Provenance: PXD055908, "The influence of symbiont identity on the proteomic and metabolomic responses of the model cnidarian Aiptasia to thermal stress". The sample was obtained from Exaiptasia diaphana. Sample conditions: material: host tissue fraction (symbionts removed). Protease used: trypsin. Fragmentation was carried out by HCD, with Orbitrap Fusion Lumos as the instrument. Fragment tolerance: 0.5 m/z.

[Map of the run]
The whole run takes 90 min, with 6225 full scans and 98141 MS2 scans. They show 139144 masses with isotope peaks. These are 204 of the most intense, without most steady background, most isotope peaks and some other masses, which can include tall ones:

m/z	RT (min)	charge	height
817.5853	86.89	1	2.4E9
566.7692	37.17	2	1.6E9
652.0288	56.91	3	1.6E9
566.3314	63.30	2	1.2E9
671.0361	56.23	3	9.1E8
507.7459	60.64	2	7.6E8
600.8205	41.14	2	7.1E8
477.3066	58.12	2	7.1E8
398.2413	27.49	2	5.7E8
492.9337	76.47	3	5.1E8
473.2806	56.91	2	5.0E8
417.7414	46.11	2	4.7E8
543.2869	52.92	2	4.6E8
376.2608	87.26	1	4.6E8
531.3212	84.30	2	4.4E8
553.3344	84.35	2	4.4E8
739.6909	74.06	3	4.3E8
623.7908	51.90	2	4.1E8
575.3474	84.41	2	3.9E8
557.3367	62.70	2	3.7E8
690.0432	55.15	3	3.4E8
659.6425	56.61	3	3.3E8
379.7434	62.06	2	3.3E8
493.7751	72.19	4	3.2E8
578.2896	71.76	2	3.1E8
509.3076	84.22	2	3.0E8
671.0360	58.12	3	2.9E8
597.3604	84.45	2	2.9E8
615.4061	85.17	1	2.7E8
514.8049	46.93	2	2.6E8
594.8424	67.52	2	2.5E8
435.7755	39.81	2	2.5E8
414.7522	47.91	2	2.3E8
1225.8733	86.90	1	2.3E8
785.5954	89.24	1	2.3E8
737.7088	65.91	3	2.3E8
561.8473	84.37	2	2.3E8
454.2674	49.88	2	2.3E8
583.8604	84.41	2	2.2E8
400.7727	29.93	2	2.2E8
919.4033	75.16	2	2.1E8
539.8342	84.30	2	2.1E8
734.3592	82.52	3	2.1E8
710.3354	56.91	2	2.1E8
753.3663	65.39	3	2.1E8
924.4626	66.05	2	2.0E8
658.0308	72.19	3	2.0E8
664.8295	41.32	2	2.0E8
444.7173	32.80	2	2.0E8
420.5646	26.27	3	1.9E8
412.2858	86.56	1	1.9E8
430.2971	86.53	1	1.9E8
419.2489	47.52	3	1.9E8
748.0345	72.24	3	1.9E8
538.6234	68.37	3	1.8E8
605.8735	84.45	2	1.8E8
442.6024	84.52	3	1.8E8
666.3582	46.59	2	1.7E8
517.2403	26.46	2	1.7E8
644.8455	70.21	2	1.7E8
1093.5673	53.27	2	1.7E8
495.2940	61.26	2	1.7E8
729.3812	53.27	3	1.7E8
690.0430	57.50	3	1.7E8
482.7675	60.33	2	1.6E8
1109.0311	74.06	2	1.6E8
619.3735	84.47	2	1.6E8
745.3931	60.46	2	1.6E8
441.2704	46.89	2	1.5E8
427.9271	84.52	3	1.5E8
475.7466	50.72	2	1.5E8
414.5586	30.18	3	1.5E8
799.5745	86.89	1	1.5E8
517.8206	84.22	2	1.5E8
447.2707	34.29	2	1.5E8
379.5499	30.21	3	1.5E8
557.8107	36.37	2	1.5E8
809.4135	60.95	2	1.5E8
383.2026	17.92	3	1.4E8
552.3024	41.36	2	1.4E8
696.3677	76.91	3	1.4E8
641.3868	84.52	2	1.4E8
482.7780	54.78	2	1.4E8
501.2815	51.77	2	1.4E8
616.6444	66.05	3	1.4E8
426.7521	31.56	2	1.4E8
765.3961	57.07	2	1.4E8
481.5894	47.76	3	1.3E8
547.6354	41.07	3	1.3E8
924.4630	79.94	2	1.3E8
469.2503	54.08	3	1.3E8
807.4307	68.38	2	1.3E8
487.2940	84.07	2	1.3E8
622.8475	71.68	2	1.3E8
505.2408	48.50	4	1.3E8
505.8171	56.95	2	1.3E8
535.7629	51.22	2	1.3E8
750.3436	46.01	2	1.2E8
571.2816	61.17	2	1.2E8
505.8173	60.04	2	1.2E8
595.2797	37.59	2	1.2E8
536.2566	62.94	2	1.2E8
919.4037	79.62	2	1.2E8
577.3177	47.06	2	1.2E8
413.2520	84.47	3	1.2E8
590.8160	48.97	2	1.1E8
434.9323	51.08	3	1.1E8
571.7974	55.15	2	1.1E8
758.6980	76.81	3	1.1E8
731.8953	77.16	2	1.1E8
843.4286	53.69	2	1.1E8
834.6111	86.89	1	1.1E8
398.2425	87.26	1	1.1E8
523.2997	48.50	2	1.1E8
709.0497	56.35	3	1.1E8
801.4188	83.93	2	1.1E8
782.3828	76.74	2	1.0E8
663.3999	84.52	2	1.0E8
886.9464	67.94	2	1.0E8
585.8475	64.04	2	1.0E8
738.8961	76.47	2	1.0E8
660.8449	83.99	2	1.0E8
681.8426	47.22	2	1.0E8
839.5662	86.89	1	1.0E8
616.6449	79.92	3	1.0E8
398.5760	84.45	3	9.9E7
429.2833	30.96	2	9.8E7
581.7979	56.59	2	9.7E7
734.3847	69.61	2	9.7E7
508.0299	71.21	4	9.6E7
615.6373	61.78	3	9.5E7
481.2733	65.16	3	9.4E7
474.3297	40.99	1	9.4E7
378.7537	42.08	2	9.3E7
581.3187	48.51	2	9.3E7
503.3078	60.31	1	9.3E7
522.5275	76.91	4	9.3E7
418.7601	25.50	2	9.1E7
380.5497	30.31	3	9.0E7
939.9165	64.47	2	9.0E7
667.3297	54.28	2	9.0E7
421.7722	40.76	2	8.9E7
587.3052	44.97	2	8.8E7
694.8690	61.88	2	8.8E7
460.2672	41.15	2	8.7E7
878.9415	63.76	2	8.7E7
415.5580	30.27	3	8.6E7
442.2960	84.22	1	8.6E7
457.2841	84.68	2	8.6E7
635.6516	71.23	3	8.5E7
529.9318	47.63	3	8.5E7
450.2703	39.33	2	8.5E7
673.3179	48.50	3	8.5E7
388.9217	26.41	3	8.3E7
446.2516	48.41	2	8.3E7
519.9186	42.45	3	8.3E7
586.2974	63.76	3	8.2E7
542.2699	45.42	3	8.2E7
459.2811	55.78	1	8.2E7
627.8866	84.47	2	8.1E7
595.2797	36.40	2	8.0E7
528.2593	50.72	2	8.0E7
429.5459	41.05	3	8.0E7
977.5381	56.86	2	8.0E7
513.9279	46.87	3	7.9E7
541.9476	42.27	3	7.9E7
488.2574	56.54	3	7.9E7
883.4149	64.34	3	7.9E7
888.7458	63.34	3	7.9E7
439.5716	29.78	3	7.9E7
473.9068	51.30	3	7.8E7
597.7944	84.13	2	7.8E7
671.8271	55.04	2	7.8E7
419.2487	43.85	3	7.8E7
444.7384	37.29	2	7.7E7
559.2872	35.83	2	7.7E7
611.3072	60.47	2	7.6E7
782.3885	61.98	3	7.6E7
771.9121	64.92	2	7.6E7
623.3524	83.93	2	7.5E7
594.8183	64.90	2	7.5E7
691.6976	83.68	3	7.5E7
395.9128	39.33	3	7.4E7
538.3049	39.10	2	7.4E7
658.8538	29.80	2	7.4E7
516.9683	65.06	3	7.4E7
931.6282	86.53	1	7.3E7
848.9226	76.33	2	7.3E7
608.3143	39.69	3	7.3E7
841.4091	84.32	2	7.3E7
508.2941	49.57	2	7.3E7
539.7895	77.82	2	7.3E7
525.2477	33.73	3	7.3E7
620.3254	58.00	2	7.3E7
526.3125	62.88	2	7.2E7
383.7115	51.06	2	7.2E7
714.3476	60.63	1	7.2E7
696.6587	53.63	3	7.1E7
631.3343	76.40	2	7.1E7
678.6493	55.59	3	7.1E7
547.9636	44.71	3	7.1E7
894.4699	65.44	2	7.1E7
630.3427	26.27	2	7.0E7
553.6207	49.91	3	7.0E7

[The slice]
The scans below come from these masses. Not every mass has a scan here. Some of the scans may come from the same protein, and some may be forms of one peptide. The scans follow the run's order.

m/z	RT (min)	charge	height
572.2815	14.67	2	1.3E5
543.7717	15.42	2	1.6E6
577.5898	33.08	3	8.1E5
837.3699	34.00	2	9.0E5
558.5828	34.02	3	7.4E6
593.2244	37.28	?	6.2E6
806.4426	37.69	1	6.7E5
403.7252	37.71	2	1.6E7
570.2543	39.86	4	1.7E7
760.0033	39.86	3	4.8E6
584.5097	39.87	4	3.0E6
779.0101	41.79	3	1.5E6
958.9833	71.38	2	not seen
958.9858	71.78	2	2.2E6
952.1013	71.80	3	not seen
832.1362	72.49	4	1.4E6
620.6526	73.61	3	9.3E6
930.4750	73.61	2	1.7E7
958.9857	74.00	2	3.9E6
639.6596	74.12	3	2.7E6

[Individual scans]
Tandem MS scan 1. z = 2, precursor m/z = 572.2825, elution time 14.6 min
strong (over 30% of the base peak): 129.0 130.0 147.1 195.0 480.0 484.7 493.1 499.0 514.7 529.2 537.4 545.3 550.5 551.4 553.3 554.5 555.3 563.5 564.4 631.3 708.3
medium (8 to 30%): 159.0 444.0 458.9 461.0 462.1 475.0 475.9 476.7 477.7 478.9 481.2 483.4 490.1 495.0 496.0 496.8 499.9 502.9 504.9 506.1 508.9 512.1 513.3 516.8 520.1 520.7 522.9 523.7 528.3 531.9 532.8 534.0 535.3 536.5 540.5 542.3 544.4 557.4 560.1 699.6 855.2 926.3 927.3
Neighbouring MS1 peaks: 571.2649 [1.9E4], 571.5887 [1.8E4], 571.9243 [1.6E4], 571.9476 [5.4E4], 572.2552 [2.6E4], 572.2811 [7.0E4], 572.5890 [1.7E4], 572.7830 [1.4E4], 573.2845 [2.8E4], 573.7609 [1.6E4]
Shortlist:
1) ANH(cam)EAFAGAAK [0.50]
2) ANHE(cam)AFAGAAK [0.10]
3) none of these [0.40]
From: Protein disulfide-isomerase (A0A913X8F3), if the peptide is right
Annotated peaks (top candidate):
147.1: y1+ +K
480.0: y9++
855.2: b8+
926.3: b9+ +A
129.0: y1-H2O+
563.5: precursor-H2O++

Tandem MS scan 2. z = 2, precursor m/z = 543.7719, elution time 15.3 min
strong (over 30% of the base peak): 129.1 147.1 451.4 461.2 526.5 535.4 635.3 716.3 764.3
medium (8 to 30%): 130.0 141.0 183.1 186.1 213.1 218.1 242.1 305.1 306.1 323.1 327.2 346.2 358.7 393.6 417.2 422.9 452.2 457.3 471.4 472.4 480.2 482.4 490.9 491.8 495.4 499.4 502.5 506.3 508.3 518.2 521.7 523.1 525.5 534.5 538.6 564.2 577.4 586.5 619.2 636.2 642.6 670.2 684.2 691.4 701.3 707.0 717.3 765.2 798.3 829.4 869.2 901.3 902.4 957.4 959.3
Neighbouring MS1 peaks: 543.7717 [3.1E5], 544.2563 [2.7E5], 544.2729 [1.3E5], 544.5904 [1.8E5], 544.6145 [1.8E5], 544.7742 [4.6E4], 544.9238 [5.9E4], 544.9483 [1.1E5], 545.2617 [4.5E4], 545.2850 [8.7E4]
Shortlist:
1) ANHEAFAGAAK [0.99]
From: Protein disulfide-isomerase (A0A913X8F3)
Annotated peaks:
147.1: y1+ +K
218.1: y2+ +A
346.2: y4+ +GA
417.2: y5+ +A
564.2: y6+ +F
635.3: y7+ +A
764.3: y8+ +E
901.3: y9+ +H
451.4: y9++
508.3: y10++ +N
186.1: b2+ +AN
323.1: b3+ +H
452.2: b4+ +E
670.2: b6+ +AF
798.3: b8+ +AG
129.1: y1-H2O+
305.1: b3-H2O+
306.1: b3-NH3+
636.2: y7+ isotope
765.2: y8+ isotope
902.4: y9+ isotope

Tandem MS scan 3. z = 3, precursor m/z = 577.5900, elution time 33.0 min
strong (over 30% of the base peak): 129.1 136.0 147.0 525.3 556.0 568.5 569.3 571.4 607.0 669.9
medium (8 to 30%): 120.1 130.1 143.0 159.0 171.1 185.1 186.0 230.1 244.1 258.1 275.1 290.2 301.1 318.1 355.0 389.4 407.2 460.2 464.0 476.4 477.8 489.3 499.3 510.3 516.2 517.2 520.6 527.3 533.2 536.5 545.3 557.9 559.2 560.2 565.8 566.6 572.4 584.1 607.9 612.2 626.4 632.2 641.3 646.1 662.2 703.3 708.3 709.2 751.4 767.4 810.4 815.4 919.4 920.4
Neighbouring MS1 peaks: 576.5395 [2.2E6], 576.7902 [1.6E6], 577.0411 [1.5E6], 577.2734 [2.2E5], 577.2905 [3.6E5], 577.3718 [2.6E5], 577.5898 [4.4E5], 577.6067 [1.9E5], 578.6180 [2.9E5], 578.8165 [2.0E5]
Shortlist:
1) NDYDGKYD(cam)ADEIQK [0.45]
2) NDYD(cam)GKYDADEIQK [0.20]
3) NDYDGK(cam)YDADEIQK [0.05]
4) none of these [0.30]
From: Protein disulfide-isomerase (A0A913X8F3), if the peptide is right
Annotated peaks (top candidate):
147.0: y1+ +K
275.1: y2+ +Q
517.2: y4+ +EI
632.2: y5+ +D
703.3: y6+ +A
584.1: y9++ +KYD(cam)
669.9: y11++ +DG
751.4: y12++ +Y
230.1: b2+ +ND
129.1: y1-H2O+
258.1: y2-NH3+
499.3: y4-H2O+
136.0: imm Y

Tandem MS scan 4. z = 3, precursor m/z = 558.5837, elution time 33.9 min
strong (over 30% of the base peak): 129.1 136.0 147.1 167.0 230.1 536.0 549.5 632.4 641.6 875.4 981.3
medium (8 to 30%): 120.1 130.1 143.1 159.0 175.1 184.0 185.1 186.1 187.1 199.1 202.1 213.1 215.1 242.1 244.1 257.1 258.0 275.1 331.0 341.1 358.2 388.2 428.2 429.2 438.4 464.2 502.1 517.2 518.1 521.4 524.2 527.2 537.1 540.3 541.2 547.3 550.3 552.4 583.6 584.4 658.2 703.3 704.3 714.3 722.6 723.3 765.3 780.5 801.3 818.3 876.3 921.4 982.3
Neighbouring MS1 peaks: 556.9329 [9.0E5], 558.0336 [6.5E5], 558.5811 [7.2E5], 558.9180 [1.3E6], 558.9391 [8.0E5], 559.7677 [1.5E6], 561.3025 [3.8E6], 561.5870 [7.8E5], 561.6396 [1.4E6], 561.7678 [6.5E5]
Shortlist:
1) NDYDGKYDADEIQK [0.99]
From: Protein disulfide-isomerase (A0A913X8F3)
Annotated peaks:
147.1: y1+ +K
275.1: y2+ +Q
388.2: y3+ +I
517.2: y4+ +E
632.4: y5+ +D
703.3: y6+ +A
818.3: y7+ +D
981.3: y8+ +Y
583.6: y10++ +GK
641.6: y11++ +D
723.3: y12++ +Y
780.5: y13++ +D
230.1: b2+ +ND
129.1: y1-H2O+
257.1: y2-H2O+
801.3: y7-NH3+
202.1: a2+
136.0: imm Y
982.3: y8+ isotope

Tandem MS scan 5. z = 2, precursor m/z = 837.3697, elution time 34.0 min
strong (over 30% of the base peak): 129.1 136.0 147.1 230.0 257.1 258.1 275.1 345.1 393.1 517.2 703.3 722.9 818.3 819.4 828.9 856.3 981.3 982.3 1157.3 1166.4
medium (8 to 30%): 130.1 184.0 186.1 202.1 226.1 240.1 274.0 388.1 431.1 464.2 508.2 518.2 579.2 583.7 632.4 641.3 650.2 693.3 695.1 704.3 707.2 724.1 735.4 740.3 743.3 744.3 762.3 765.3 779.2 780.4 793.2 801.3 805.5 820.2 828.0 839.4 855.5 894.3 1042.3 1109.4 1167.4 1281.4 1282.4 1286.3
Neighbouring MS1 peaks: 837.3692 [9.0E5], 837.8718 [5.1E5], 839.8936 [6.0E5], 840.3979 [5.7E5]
The same neutral mass as scan 4, in a different charge state and at about the same time. Shared peaks include that scan's y5+, y6+, y7+, y8+, y10++, y11++, y12++ and y13++.
Shortlist:
1) NDYDGKYDADEIQK [0.99]
From: Protein disulfide-isomerase (A0A913X8F3)
Annotated peaks:
147.1: y1+ +K
275.1: y2+ +Q
388.1: y3+ +I
517.2: y4+ +E
632.4: y5+ +D
703.3: y6+ +A
818.3: y7+ +D
981.3: y8+ +Y
1109.4: y9+ +K
1166.4: y10+ +G
583.7: y10++
1281.4: y11+ +D
641.3: y11++
722.9: y12++ +Y
780.4: y13++ +D
230.0: b2+ +ND
393.1: b3+ +Y
508.2: b4+ +D
693.3: b6+ +GK
856.3: b7+ +Y
1042.3: b9+ +DA
1157.3: b10+ +D
579.2: b10++
1286.3: b11+ +E
129.1: y1-H2O+
257.1: y2-H2O+
258.1: y2-NH3+
202.1: a2+
828.9: precursor-H2O++
136.0: imm Y
704.3: y6+ isotope
982.3: y8+ isotope
1167.4: y10+ isotope
1282.4: y11+ isotope

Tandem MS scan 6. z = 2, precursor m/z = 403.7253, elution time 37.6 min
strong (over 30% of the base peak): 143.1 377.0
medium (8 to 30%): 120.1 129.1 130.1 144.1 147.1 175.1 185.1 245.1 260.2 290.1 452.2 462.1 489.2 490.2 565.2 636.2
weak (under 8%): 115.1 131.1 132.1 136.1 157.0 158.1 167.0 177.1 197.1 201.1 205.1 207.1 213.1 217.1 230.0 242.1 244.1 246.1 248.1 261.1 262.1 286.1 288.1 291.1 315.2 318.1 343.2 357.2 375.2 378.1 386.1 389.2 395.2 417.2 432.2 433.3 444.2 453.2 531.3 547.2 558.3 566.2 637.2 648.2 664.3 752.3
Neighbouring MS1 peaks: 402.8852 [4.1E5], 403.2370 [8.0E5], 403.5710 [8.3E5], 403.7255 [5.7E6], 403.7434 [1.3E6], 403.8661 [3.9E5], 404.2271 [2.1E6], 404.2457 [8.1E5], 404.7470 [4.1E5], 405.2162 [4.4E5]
Shortlist:
1) (cam)-IFGGDIK [0.90]
From: Protein disulfide-isomerase (A0A913X8F3)
Annotated peaks:
147.1: y1+ +K
260.2: y2+ +I
489.2: y5+ +GGD
245.1: y5++
636.2: y6+ +F
318.1: b2+ +(cam)-IF
547.2: b5+ +GGD
129.1: y1-H2O+
143.1: a1+
290.1: a2+
120.1: imm F
490.2: y5+ isotope
637.2: y6+ isotope

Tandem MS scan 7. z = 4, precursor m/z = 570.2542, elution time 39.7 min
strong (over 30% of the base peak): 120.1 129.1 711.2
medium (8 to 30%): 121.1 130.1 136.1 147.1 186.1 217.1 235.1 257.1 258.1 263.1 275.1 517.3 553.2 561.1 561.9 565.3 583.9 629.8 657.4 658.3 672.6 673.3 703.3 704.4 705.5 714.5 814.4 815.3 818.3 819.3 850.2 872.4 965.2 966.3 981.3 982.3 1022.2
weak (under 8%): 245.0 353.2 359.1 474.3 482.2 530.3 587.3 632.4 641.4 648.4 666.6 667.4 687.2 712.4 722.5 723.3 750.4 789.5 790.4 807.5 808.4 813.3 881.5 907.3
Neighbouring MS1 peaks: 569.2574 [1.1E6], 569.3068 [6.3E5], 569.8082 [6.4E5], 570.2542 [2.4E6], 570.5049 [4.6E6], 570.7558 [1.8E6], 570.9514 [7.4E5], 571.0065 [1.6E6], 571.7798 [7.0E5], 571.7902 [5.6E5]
Relative to scan 4, the neutral mass is about 604.26 Da heavier. The peaks in common include that scan's y1+, y2+, y4+, y6+, y7+, y8+, y10++ and y11++.
Shortlist:
1) FDEGRNDYDGKYDADEIQK [0.99]
From: Protein disulfide-isomerase (A0A913X8F3)
Annotated peaks:
147.1: y1+ +K
275.1: y2+ +Q
517.3: y4+ +EI
703.3: y6+ +AD
818.3: y7+ +D
981.3: y8+ +Y
583.9: y10++ +GK
641.4: y11++ +D
629.8: y16+++
263.1: b2+ +FD
881.5: b15++
129.1: y1-H2O+
257.1: y2-H2O+
258.1: y2-NH3+
245.0: b2-H2O+
587.3: b5-H2O+
872.4: b15-H2O++
235.1: a2+
711.2: y18+++ or b18+++
120.1: imm F
136.1: imm Y
704.4: y6+ isotope
819.3: y7+ isotope
982.3: y8+ isotope

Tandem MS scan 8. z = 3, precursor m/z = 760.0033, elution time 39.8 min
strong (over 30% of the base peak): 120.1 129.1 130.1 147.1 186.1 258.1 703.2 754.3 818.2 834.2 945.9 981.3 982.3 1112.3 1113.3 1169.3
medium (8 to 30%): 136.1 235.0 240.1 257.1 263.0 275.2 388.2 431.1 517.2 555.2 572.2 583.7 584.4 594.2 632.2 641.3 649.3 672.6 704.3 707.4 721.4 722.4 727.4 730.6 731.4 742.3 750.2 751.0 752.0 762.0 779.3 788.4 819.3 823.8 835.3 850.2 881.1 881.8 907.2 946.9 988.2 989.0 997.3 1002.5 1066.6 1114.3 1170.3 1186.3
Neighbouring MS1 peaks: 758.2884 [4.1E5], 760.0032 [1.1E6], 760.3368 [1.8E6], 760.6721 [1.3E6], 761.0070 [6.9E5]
The same neutral mass as scan 7, in a different charge state and at about the same time. The peaks in common include that scan's y1+, y2+, y4+, y6+, y7+, y8+, y10++ and y11++.
Shortlist:
1) FDEGRNDYDGKYDADEIQK [0.99]
From: Protein disulfide-isomerase (A0A913X8F3)
Annotated peaks:
147.1: y1+ +K
275.2: y2+ +Q
388.2: y3+ +I
517.2: y4+ +E
632.2: y5+ +D
703.2: y6+ +A
818.2: y7+ +D
981.3: y8+ +Y
555.2: y9++ +K
583.7: y10++ +G
641.3: y11++ +D
263.0: b2+ +FD
834.2: b7+
997.3: b8+ +Y
1112.3: b9+ +D
1169.3: b10+ +G
649.3: b11++ +K
730.6: b12++ +Y
788.4: b13++ +D
823.8: b14++ +A
881.1: b15++ +D
945.9: b16++ +E
1002.5: b17++ +I
1066.6: b18++ +Q
129.1: y1-H2O+
257.1: y2-H2O+
779.3: b13-H2O++
235.0: a2+
120.1: imm F
136.1: imm Y
704.3: y6+ isotope
819.3: y7+ isotope
835.3: b7+ isotope
982.3: y8+ isotope
1113.3: b9+ isotope
1170.3: b10+ isotope

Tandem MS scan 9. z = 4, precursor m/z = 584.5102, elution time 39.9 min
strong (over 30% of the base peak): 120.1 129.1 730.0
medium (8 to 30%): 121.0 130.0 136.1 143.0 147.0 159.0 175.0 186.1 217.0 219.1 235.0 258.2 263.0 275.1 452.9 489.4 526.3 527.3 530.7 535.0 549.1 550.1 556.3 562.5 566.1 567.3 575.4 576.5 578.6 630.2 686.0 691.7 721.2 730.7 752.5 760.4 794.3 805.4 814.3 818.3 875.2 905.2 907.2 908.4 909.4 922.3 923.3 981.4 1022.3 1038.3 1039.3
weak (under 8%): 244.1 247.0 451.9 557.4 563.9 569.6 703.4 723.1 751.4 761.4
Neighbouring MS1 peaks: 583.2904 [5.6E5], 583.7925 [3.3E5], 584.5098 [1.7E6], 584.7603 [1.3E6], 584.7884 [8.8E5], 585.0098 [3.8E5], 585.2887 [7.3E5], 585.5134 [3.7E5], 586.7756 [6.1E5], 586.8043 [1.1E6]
Shortlist: no confident match

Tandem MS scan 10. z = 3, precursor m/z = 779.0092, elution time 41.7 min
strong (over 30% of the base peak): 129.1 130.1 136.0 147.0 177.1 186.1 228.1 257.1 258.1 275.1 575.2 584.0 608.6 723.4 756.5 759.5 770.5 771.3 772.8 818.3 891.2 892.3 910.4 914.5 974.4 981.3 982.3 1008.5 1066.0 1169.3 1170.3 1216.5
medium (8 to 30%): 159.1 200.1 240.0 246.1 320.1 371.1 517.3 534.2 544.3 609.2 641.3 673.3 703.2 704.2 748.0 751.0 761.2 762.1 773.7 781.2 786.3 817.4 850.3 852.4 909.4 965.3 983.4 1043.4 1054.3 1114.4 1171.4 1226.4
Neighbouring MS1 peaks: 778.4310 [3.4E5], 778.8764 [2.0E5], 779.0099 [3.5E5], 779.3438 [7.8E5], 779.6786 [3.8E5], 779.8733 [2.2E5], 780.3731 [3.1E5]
Relative to scan 8, the neutral mass is about 57.02 Da heavier. The peaks in common include that scan's y1+, y2+, y4+, y6+, y7+, y8+, y10++ and y11++. Moved by the same mass: that scan's b2+ to 320.1, b7+ to 891.2, b8+ to 1054.3, b9+ to 1169.3, b10+ to 1226.4.
Shortlist:
1) (cam)-FDEGRNDYDGKYDADEIQK [0.70]
2) FD(cam)EGRNDYDGKYDADEIQK [0.10]
3) none of these [0.20]
From: Protein disulfide-isomerase (A0A913X8F3), if the peptide is right
Annotated peaks (top candidate):
147.0: y1+ +K
275.1: y2+ +Q
517.3: y4+ +EI
703.2: y6+ +AD
818.3: y7+ +D
981.3: y8+ +Y
584.0: y10++ +GK
641.3: y11++ +D
1008.5: y17++
1066.0: y18++ +D
320.1: b2+ +(cam)-FD
891.2: b7+
1054.3: b8+ +Y
1169.3: b9+ +D
1226.4: b10+ +G
759.5: b12++ +KY
852.4: b14++ +DA
974.4: b16++ +DE
257.1: y2-H2O+
371.1: y3-NH3+
965.3: b16-H2O++
177.1: a1+
772.8: precursor-H2O+++
136.0: imm Y
982.3: y8+ isotope
1170.3: b9+ isotope

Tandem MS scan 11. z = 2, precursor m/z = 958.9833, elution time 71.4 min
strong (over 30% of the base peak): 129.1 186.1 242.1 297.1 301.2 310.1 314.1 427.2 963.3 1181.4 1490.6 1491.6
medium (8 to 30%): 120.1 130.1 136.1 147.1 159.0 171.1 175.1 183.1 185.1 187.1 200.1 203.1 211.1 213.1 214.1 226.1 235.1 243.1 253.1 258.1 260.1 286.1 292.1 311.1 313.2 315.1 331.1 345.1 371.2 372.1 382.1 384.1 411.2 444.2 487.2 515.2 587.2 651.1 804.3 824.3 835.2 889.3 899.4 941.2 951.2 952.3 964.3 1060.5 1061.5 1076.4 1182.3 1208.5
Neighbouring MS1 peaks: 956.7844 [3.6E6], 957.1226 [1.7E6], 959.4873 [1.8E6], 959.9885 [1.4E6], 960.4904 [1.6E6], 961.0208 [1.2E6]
Shortlist: no peptide assigned

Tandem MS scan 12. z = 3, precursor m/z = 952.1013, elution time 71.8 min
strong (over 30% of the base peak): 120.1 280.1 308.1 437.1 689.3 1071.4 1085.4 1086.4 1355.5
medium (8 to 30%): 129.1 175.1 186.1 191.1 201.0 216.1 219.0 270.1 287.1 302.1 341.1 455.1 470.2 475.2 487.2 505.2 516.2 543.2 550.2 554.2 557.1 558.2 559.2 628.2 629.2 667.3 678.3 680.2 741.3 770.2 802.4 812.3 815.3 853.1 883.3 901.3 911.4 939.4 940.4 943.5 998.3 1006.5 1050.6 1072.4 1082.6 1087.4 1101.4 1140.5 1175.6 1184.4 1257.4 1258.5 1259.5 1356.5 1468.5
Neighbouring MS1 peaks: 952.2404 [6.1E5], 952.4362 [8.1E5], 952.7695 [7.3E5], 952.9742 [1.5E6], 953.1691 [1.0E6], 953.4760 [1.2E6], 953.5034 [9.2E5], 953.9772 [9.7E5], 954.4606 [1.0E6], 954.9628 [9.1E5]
Shortlist:
1) AFTNAADGIDDVEFGM(ox)VSDAAIASEH(cam)K [0.75]
2) none of these [0.25]
From: Protein disulfide-isomerase (A0A913X8F3), if the peptide is right
Annotated peaks:
341.1: y2+ +H(cam)K
470.2: y3+ +E
557.1: y4+ +S
628.2: y5+ +A
741.3: y6+ +I
812.3: y7+ +A
883.3: y8+ +A
998.3: y9+ +D
1085.4: y10+ +S
543.2: y10++
1184.4: y11+ +V
940.4: y17++
1082.6: y20++ +GID
1175.6: y22++ +AD
219.0: b2+ +AF
505.2: b5+ +TNA
1257.4: b25++
201.0: b2-H2O+
302.1: b3-H2O+
487.2: b5-H2O+
558.2: b6-H2O+
191.1: a2+
1140.5: b23-H2O++ or y21++
120.1: imm F
1086.4: y10+ isotope

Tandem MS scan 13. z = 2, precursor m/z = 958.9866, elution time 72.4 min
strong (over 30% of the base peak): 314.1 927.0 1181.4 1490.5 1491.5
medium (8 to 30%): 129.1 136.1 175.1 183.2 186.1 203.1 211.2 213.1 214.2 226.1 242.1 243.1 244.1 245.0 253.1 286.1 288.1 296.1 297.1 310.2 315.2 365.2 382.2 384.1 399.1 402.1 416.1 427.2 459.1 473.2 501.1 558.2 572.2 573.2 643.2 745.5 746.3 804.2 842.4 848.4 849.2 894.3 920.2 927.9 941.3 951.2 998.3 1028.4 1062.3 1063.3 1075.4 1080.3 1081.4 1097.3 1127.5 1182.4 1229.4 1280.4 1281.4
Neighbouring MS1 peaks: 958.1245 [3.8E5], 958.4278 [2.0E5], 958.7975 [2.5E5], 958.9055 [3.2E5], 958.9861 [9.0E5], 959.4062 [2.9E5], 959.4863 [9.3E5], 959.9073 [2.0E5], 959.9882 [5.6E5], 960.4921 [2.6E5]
Shortlist:
1) ANQLPLVTEFSDE(cam)TAPK [0.35]
2) ANQLPLVTEFSD(cam)ETAPK [0.30]
3) ANQLPLVTE(cam)FSDETAPK [0.05]
4) none of these [0.30]
From: Protein disulfide-isomerase (A0A913X8F3), if the peptide is right
Annotated peaks (top candidate):
244.1: y2+ +PK
416.1: y4+ +TA
804.2: y7+ +SDE(cam)
951.2: y8+ +F
1080.3: y9+ +E
1181.4: y10+ +T
1280.4: y11+ +V
1490.5: y13+ +PL
186.1: b2+ +AN
314.1: b3+ +Q
427.2: b4+ +L
129.1: y1-H2O+
226.1: y2-H2O+
1062.3: y9-H2O+
296.1: b3-H2O+
286.1: a3+
297.1: b3-NH3+ or y3-H2O+
399.1: a4+ or y4-NH3+
1063.3: y9-H2O+ isotope
1081.4: y9+ isotope
1182.4: y10+ isotope
1281.4: y11+ isotope
1491.5: y13+ isotope

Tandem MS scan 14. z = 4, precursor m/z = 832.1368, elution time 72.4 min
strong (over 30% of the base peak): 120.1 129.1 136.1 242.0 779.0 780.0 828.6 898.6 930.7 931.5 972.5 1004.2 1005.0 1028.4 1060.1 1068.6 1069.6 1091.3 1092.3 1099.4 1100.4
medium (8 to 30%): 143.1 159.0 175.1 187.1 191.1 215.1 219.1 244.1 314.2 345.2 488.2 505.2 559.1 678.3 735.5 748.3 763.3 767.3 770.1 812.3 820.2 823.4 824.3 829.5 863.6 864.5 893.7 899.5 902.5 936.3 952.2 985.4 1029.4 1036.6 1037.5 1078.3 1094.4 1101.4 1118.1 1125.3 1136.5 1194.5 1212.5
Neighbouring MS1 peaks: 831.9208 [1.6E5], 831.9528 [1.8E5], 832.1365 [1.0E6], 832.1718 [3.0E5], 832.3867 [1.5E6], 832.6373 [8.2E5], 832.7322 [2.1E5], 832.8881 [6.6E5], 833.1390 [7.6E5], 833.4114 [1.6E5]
Shortlist:
1) AFTNAADGIDDVEFGM(ox)VSDAAIASEHKVEGDK [0.99]
From: Protein disulfide-isomerase (A0A913X8F3)
Annotated peaks:
812.3: y7+
1028.4: y9+ +SE
1099.4: y10+ +A
1212.5: y11+ +I
735.5: y14++ +DAA
779.0: y15++ +S
828.6: y16++ +V
930.7: y18++ +GM(ox)
1004.2: y19++ +F
1068.6: y20++ +E
1118.1: y21++ +V
1036.6: y30+++
219.1: b2+ +AF
505.2: b5+ +TNA
748.3: b8+ +ADG
1091.3: b11+ +IDD
129.1: y1-H2O+
244.1: y2-H2O+
1194.5: y11-H2O+
559.1: b6-NH3+
191.1: a2+
120.1: imm F
1029.4: y9+ isotope
1100.4: y10+ isotope

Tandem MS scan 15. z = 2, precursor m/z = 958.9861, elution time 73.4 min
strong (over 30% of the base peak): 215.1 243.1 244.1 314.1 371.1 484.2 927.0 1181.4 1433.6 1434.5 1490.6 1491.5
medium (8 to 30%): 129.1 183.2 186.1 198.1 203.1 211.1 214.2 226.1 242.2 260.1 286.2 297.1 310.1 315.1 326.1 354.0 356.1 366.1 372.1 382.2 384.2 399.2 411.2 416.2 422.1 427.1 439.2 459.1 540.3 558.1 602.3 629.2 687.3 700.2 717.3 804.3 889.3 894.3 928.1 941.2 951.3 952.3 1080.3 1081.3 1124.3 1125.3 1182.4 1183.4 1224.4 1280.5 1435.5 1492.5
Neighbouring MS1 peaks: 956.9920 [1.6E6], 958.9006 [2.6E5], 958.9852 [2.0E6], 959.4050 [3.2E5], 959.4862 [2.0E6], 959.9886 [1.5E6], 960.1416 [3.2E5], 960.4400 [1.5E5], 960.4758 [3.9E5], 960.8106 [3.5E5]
Shortlist: unidentified

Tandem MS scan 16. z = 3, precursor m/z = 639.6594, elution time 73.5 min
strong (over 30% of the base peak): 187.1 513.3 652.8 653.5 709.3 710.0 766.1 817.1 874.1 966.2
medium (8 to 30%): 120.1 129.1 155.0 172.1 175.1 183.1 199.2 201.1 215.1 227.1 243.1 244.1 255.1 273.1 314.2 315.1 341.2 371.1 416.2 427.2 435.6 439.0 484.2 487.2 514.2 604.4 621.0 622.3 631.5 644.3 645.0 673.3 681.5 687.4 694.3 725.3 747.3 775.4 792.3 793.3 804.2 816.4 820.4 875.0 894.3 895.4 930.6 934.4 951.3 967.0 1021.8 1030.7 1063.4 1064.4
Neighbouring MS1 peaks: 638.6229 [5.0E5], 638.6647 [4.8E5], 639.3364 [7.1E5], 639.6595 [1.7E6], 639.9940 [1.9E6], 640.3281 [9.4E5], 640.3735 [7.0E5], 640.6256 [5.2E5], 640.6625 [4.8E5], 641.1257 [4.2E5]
Shortlist:
1) (cam)-ANQLPLVTEFSDETAPK [0.75]
2) none of these [0.25]
From: Protein disulfide-isomerase (A0A913X8F3), if the peptide is right
Annotated peaks:
244.1: y2+ +PK
315.1: y3+ +A
416.2: y4+ +T
273.1: y5++ +E
747.3: y7+ +SD
894.3: y8+ +F
243.1: b2+ +(cam)-AN
371.1: b3+ +Q
484.2: b4+ +L
694.3: b6+ +PL
227.1: y2-NH3+
775.4: b7-H2O+
215.1: a2+
129.1: b1+ or y1-H2O+
120.1: imm F
895.4: y8+ isotope

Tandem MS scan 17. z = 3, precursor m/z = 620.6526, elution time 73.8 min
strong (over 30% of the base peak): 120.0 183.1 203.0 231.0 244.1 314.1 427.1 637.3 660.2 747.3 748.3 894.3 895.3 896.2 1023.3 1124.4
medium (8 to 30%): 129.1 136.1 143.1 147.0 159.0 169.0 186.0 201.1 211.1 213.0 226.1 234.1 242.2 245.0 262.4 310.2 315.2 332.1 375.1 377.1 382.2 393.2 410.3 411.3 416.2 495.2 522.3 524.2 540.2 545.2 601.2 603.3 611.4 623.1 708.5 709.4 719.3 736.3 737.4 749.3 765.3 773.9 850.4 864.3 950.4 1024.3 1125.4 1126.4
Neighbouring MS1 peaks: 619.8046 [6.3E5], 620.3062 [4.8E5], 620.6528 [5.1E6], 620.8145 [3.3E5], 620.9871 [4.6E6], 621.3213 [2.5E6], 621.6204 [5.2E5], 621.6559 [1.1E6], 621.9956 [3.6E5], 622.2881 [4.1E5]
Shortlist:
1) ANQLPLVTEFSDETAPK [0.99]
From: Protein disulfide-isomerase (A0A913X8F3)
Annotated peaks:
147.0: y1+ +K
244.1: y2+ +P
416.2: y4+ +TA
545.2: y5+ +E
660.2: y6+ +D
747.3: y7+ +S
894.3: y8+ +F
1023.3: y9+ +E
1124.4: y10+ +T
773.9: y14++
186.0: b2+ +AN
314.1: b3+ +Q
427.1: b4+ +L
524.2: b5+ +P
637.3: b6+ +L
736.3: b7+ +V
601.2: b11++
226.1: y2-H2O+
603.3: y11-H2O++
169.0: b2-NH3+
719.3: b7-NH3+
410.3: b8-H2O++
120.0: imm F
737.4: b7+ isotope
748.3: y7+ isotope
895.3: y8+ isotope
1024.3: y9+ isotope
1125.4: y10+ isotope

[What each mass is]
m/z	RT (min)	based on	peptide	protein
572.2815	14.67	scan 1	ANH(cam)EAFAGAAK (only a guess)	Protein disulfide-isomerase (A0A913X8F3), if the peptide is right
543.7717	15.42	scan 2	ANHEAFAGAAK	Protein disulfide-isomerase (A0A913X8F3)
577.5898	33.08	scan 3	NDYDGKYD(cam)ADEIQK (only a guess)	Protein disulfide-isomerase (A0A913X8F3), if the peptide is right
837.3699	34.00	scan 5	NDYDGKYDADEIQK	Protein disulfide-isomerase (A0A913X8F3)
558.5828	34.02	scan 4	NDYDGKYDADEIQK	Protein disulfide-isomerase (A0A913X8F3)
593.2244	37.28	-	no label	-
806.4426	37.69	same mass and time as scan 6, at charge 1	(cam)-IFGGDIK	Protein disulfide-isomerase (A0A913X8F3)
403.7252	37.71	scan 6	(cam)-IFGGDIK	Protein disulfide-isomerase (A0A913X8F3)
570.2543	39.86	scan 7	FDEGRNDYDGKYDADEIQK	Protein disulfide-isomerase (A0A913X8F3)
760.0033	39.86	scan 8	FDEGRNDYDGKYDADEIQK	Protein disulfide-isomerase (A0A913X8F3)
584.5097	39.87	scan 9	no label	-
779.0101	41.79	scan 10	(cam)-FDEGRNDYDGKYDADEIQK (uncertain)	Protein disulfide-isomerase (A0A913X8F3), if the peptide is right
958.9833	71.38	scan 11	no label	-
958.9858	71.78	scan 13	ANQLPLVTEFSDE(cam)TAPK (only a guess)	Protein disulfide-isomerase (A0A913X8F3), if the peptide is right
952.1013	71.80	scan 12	AFTNAADGIDDVEFGM(ox)VSDAAIASEH(cam)K (uncertain)	Protein disulfide-isomerase (A0A913X8F3), if the peptide is right
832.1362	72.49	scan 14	AFTNAADGIDDVEFGM(ox)VSDAAIASEHKVEGDK	Protein disulfide-isomerase (A0A913X8F3)
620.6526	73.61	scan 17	ANQLPLVTEFSDETAPK	Protein disulfide-isomerase (A0A913X8F3)
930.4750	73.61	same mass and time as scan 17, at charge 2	ANQLPLVTEFSDETAPK	Protein disulfide-isomerase (A0A913X8F3)
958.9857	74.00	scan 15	no label	-
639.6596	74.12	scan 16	(cam)-ANQLPLVTEFSDETAPK (uncertain)	Protein disulfide-isomerase (A0A913X8F3), if the peptide is right

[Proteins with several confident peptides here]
- Scans 2, 4, 5, 6, 7, 8, 14 and 17: 6 peptides of Protein disulfide-isomerase (A0A913X8F3). These scans cover residues 167-198, 205-223, 227-250 and 266-276 of its 520 residues. Scans 1, 3, 10, 12, 13 and 16 may belong here too.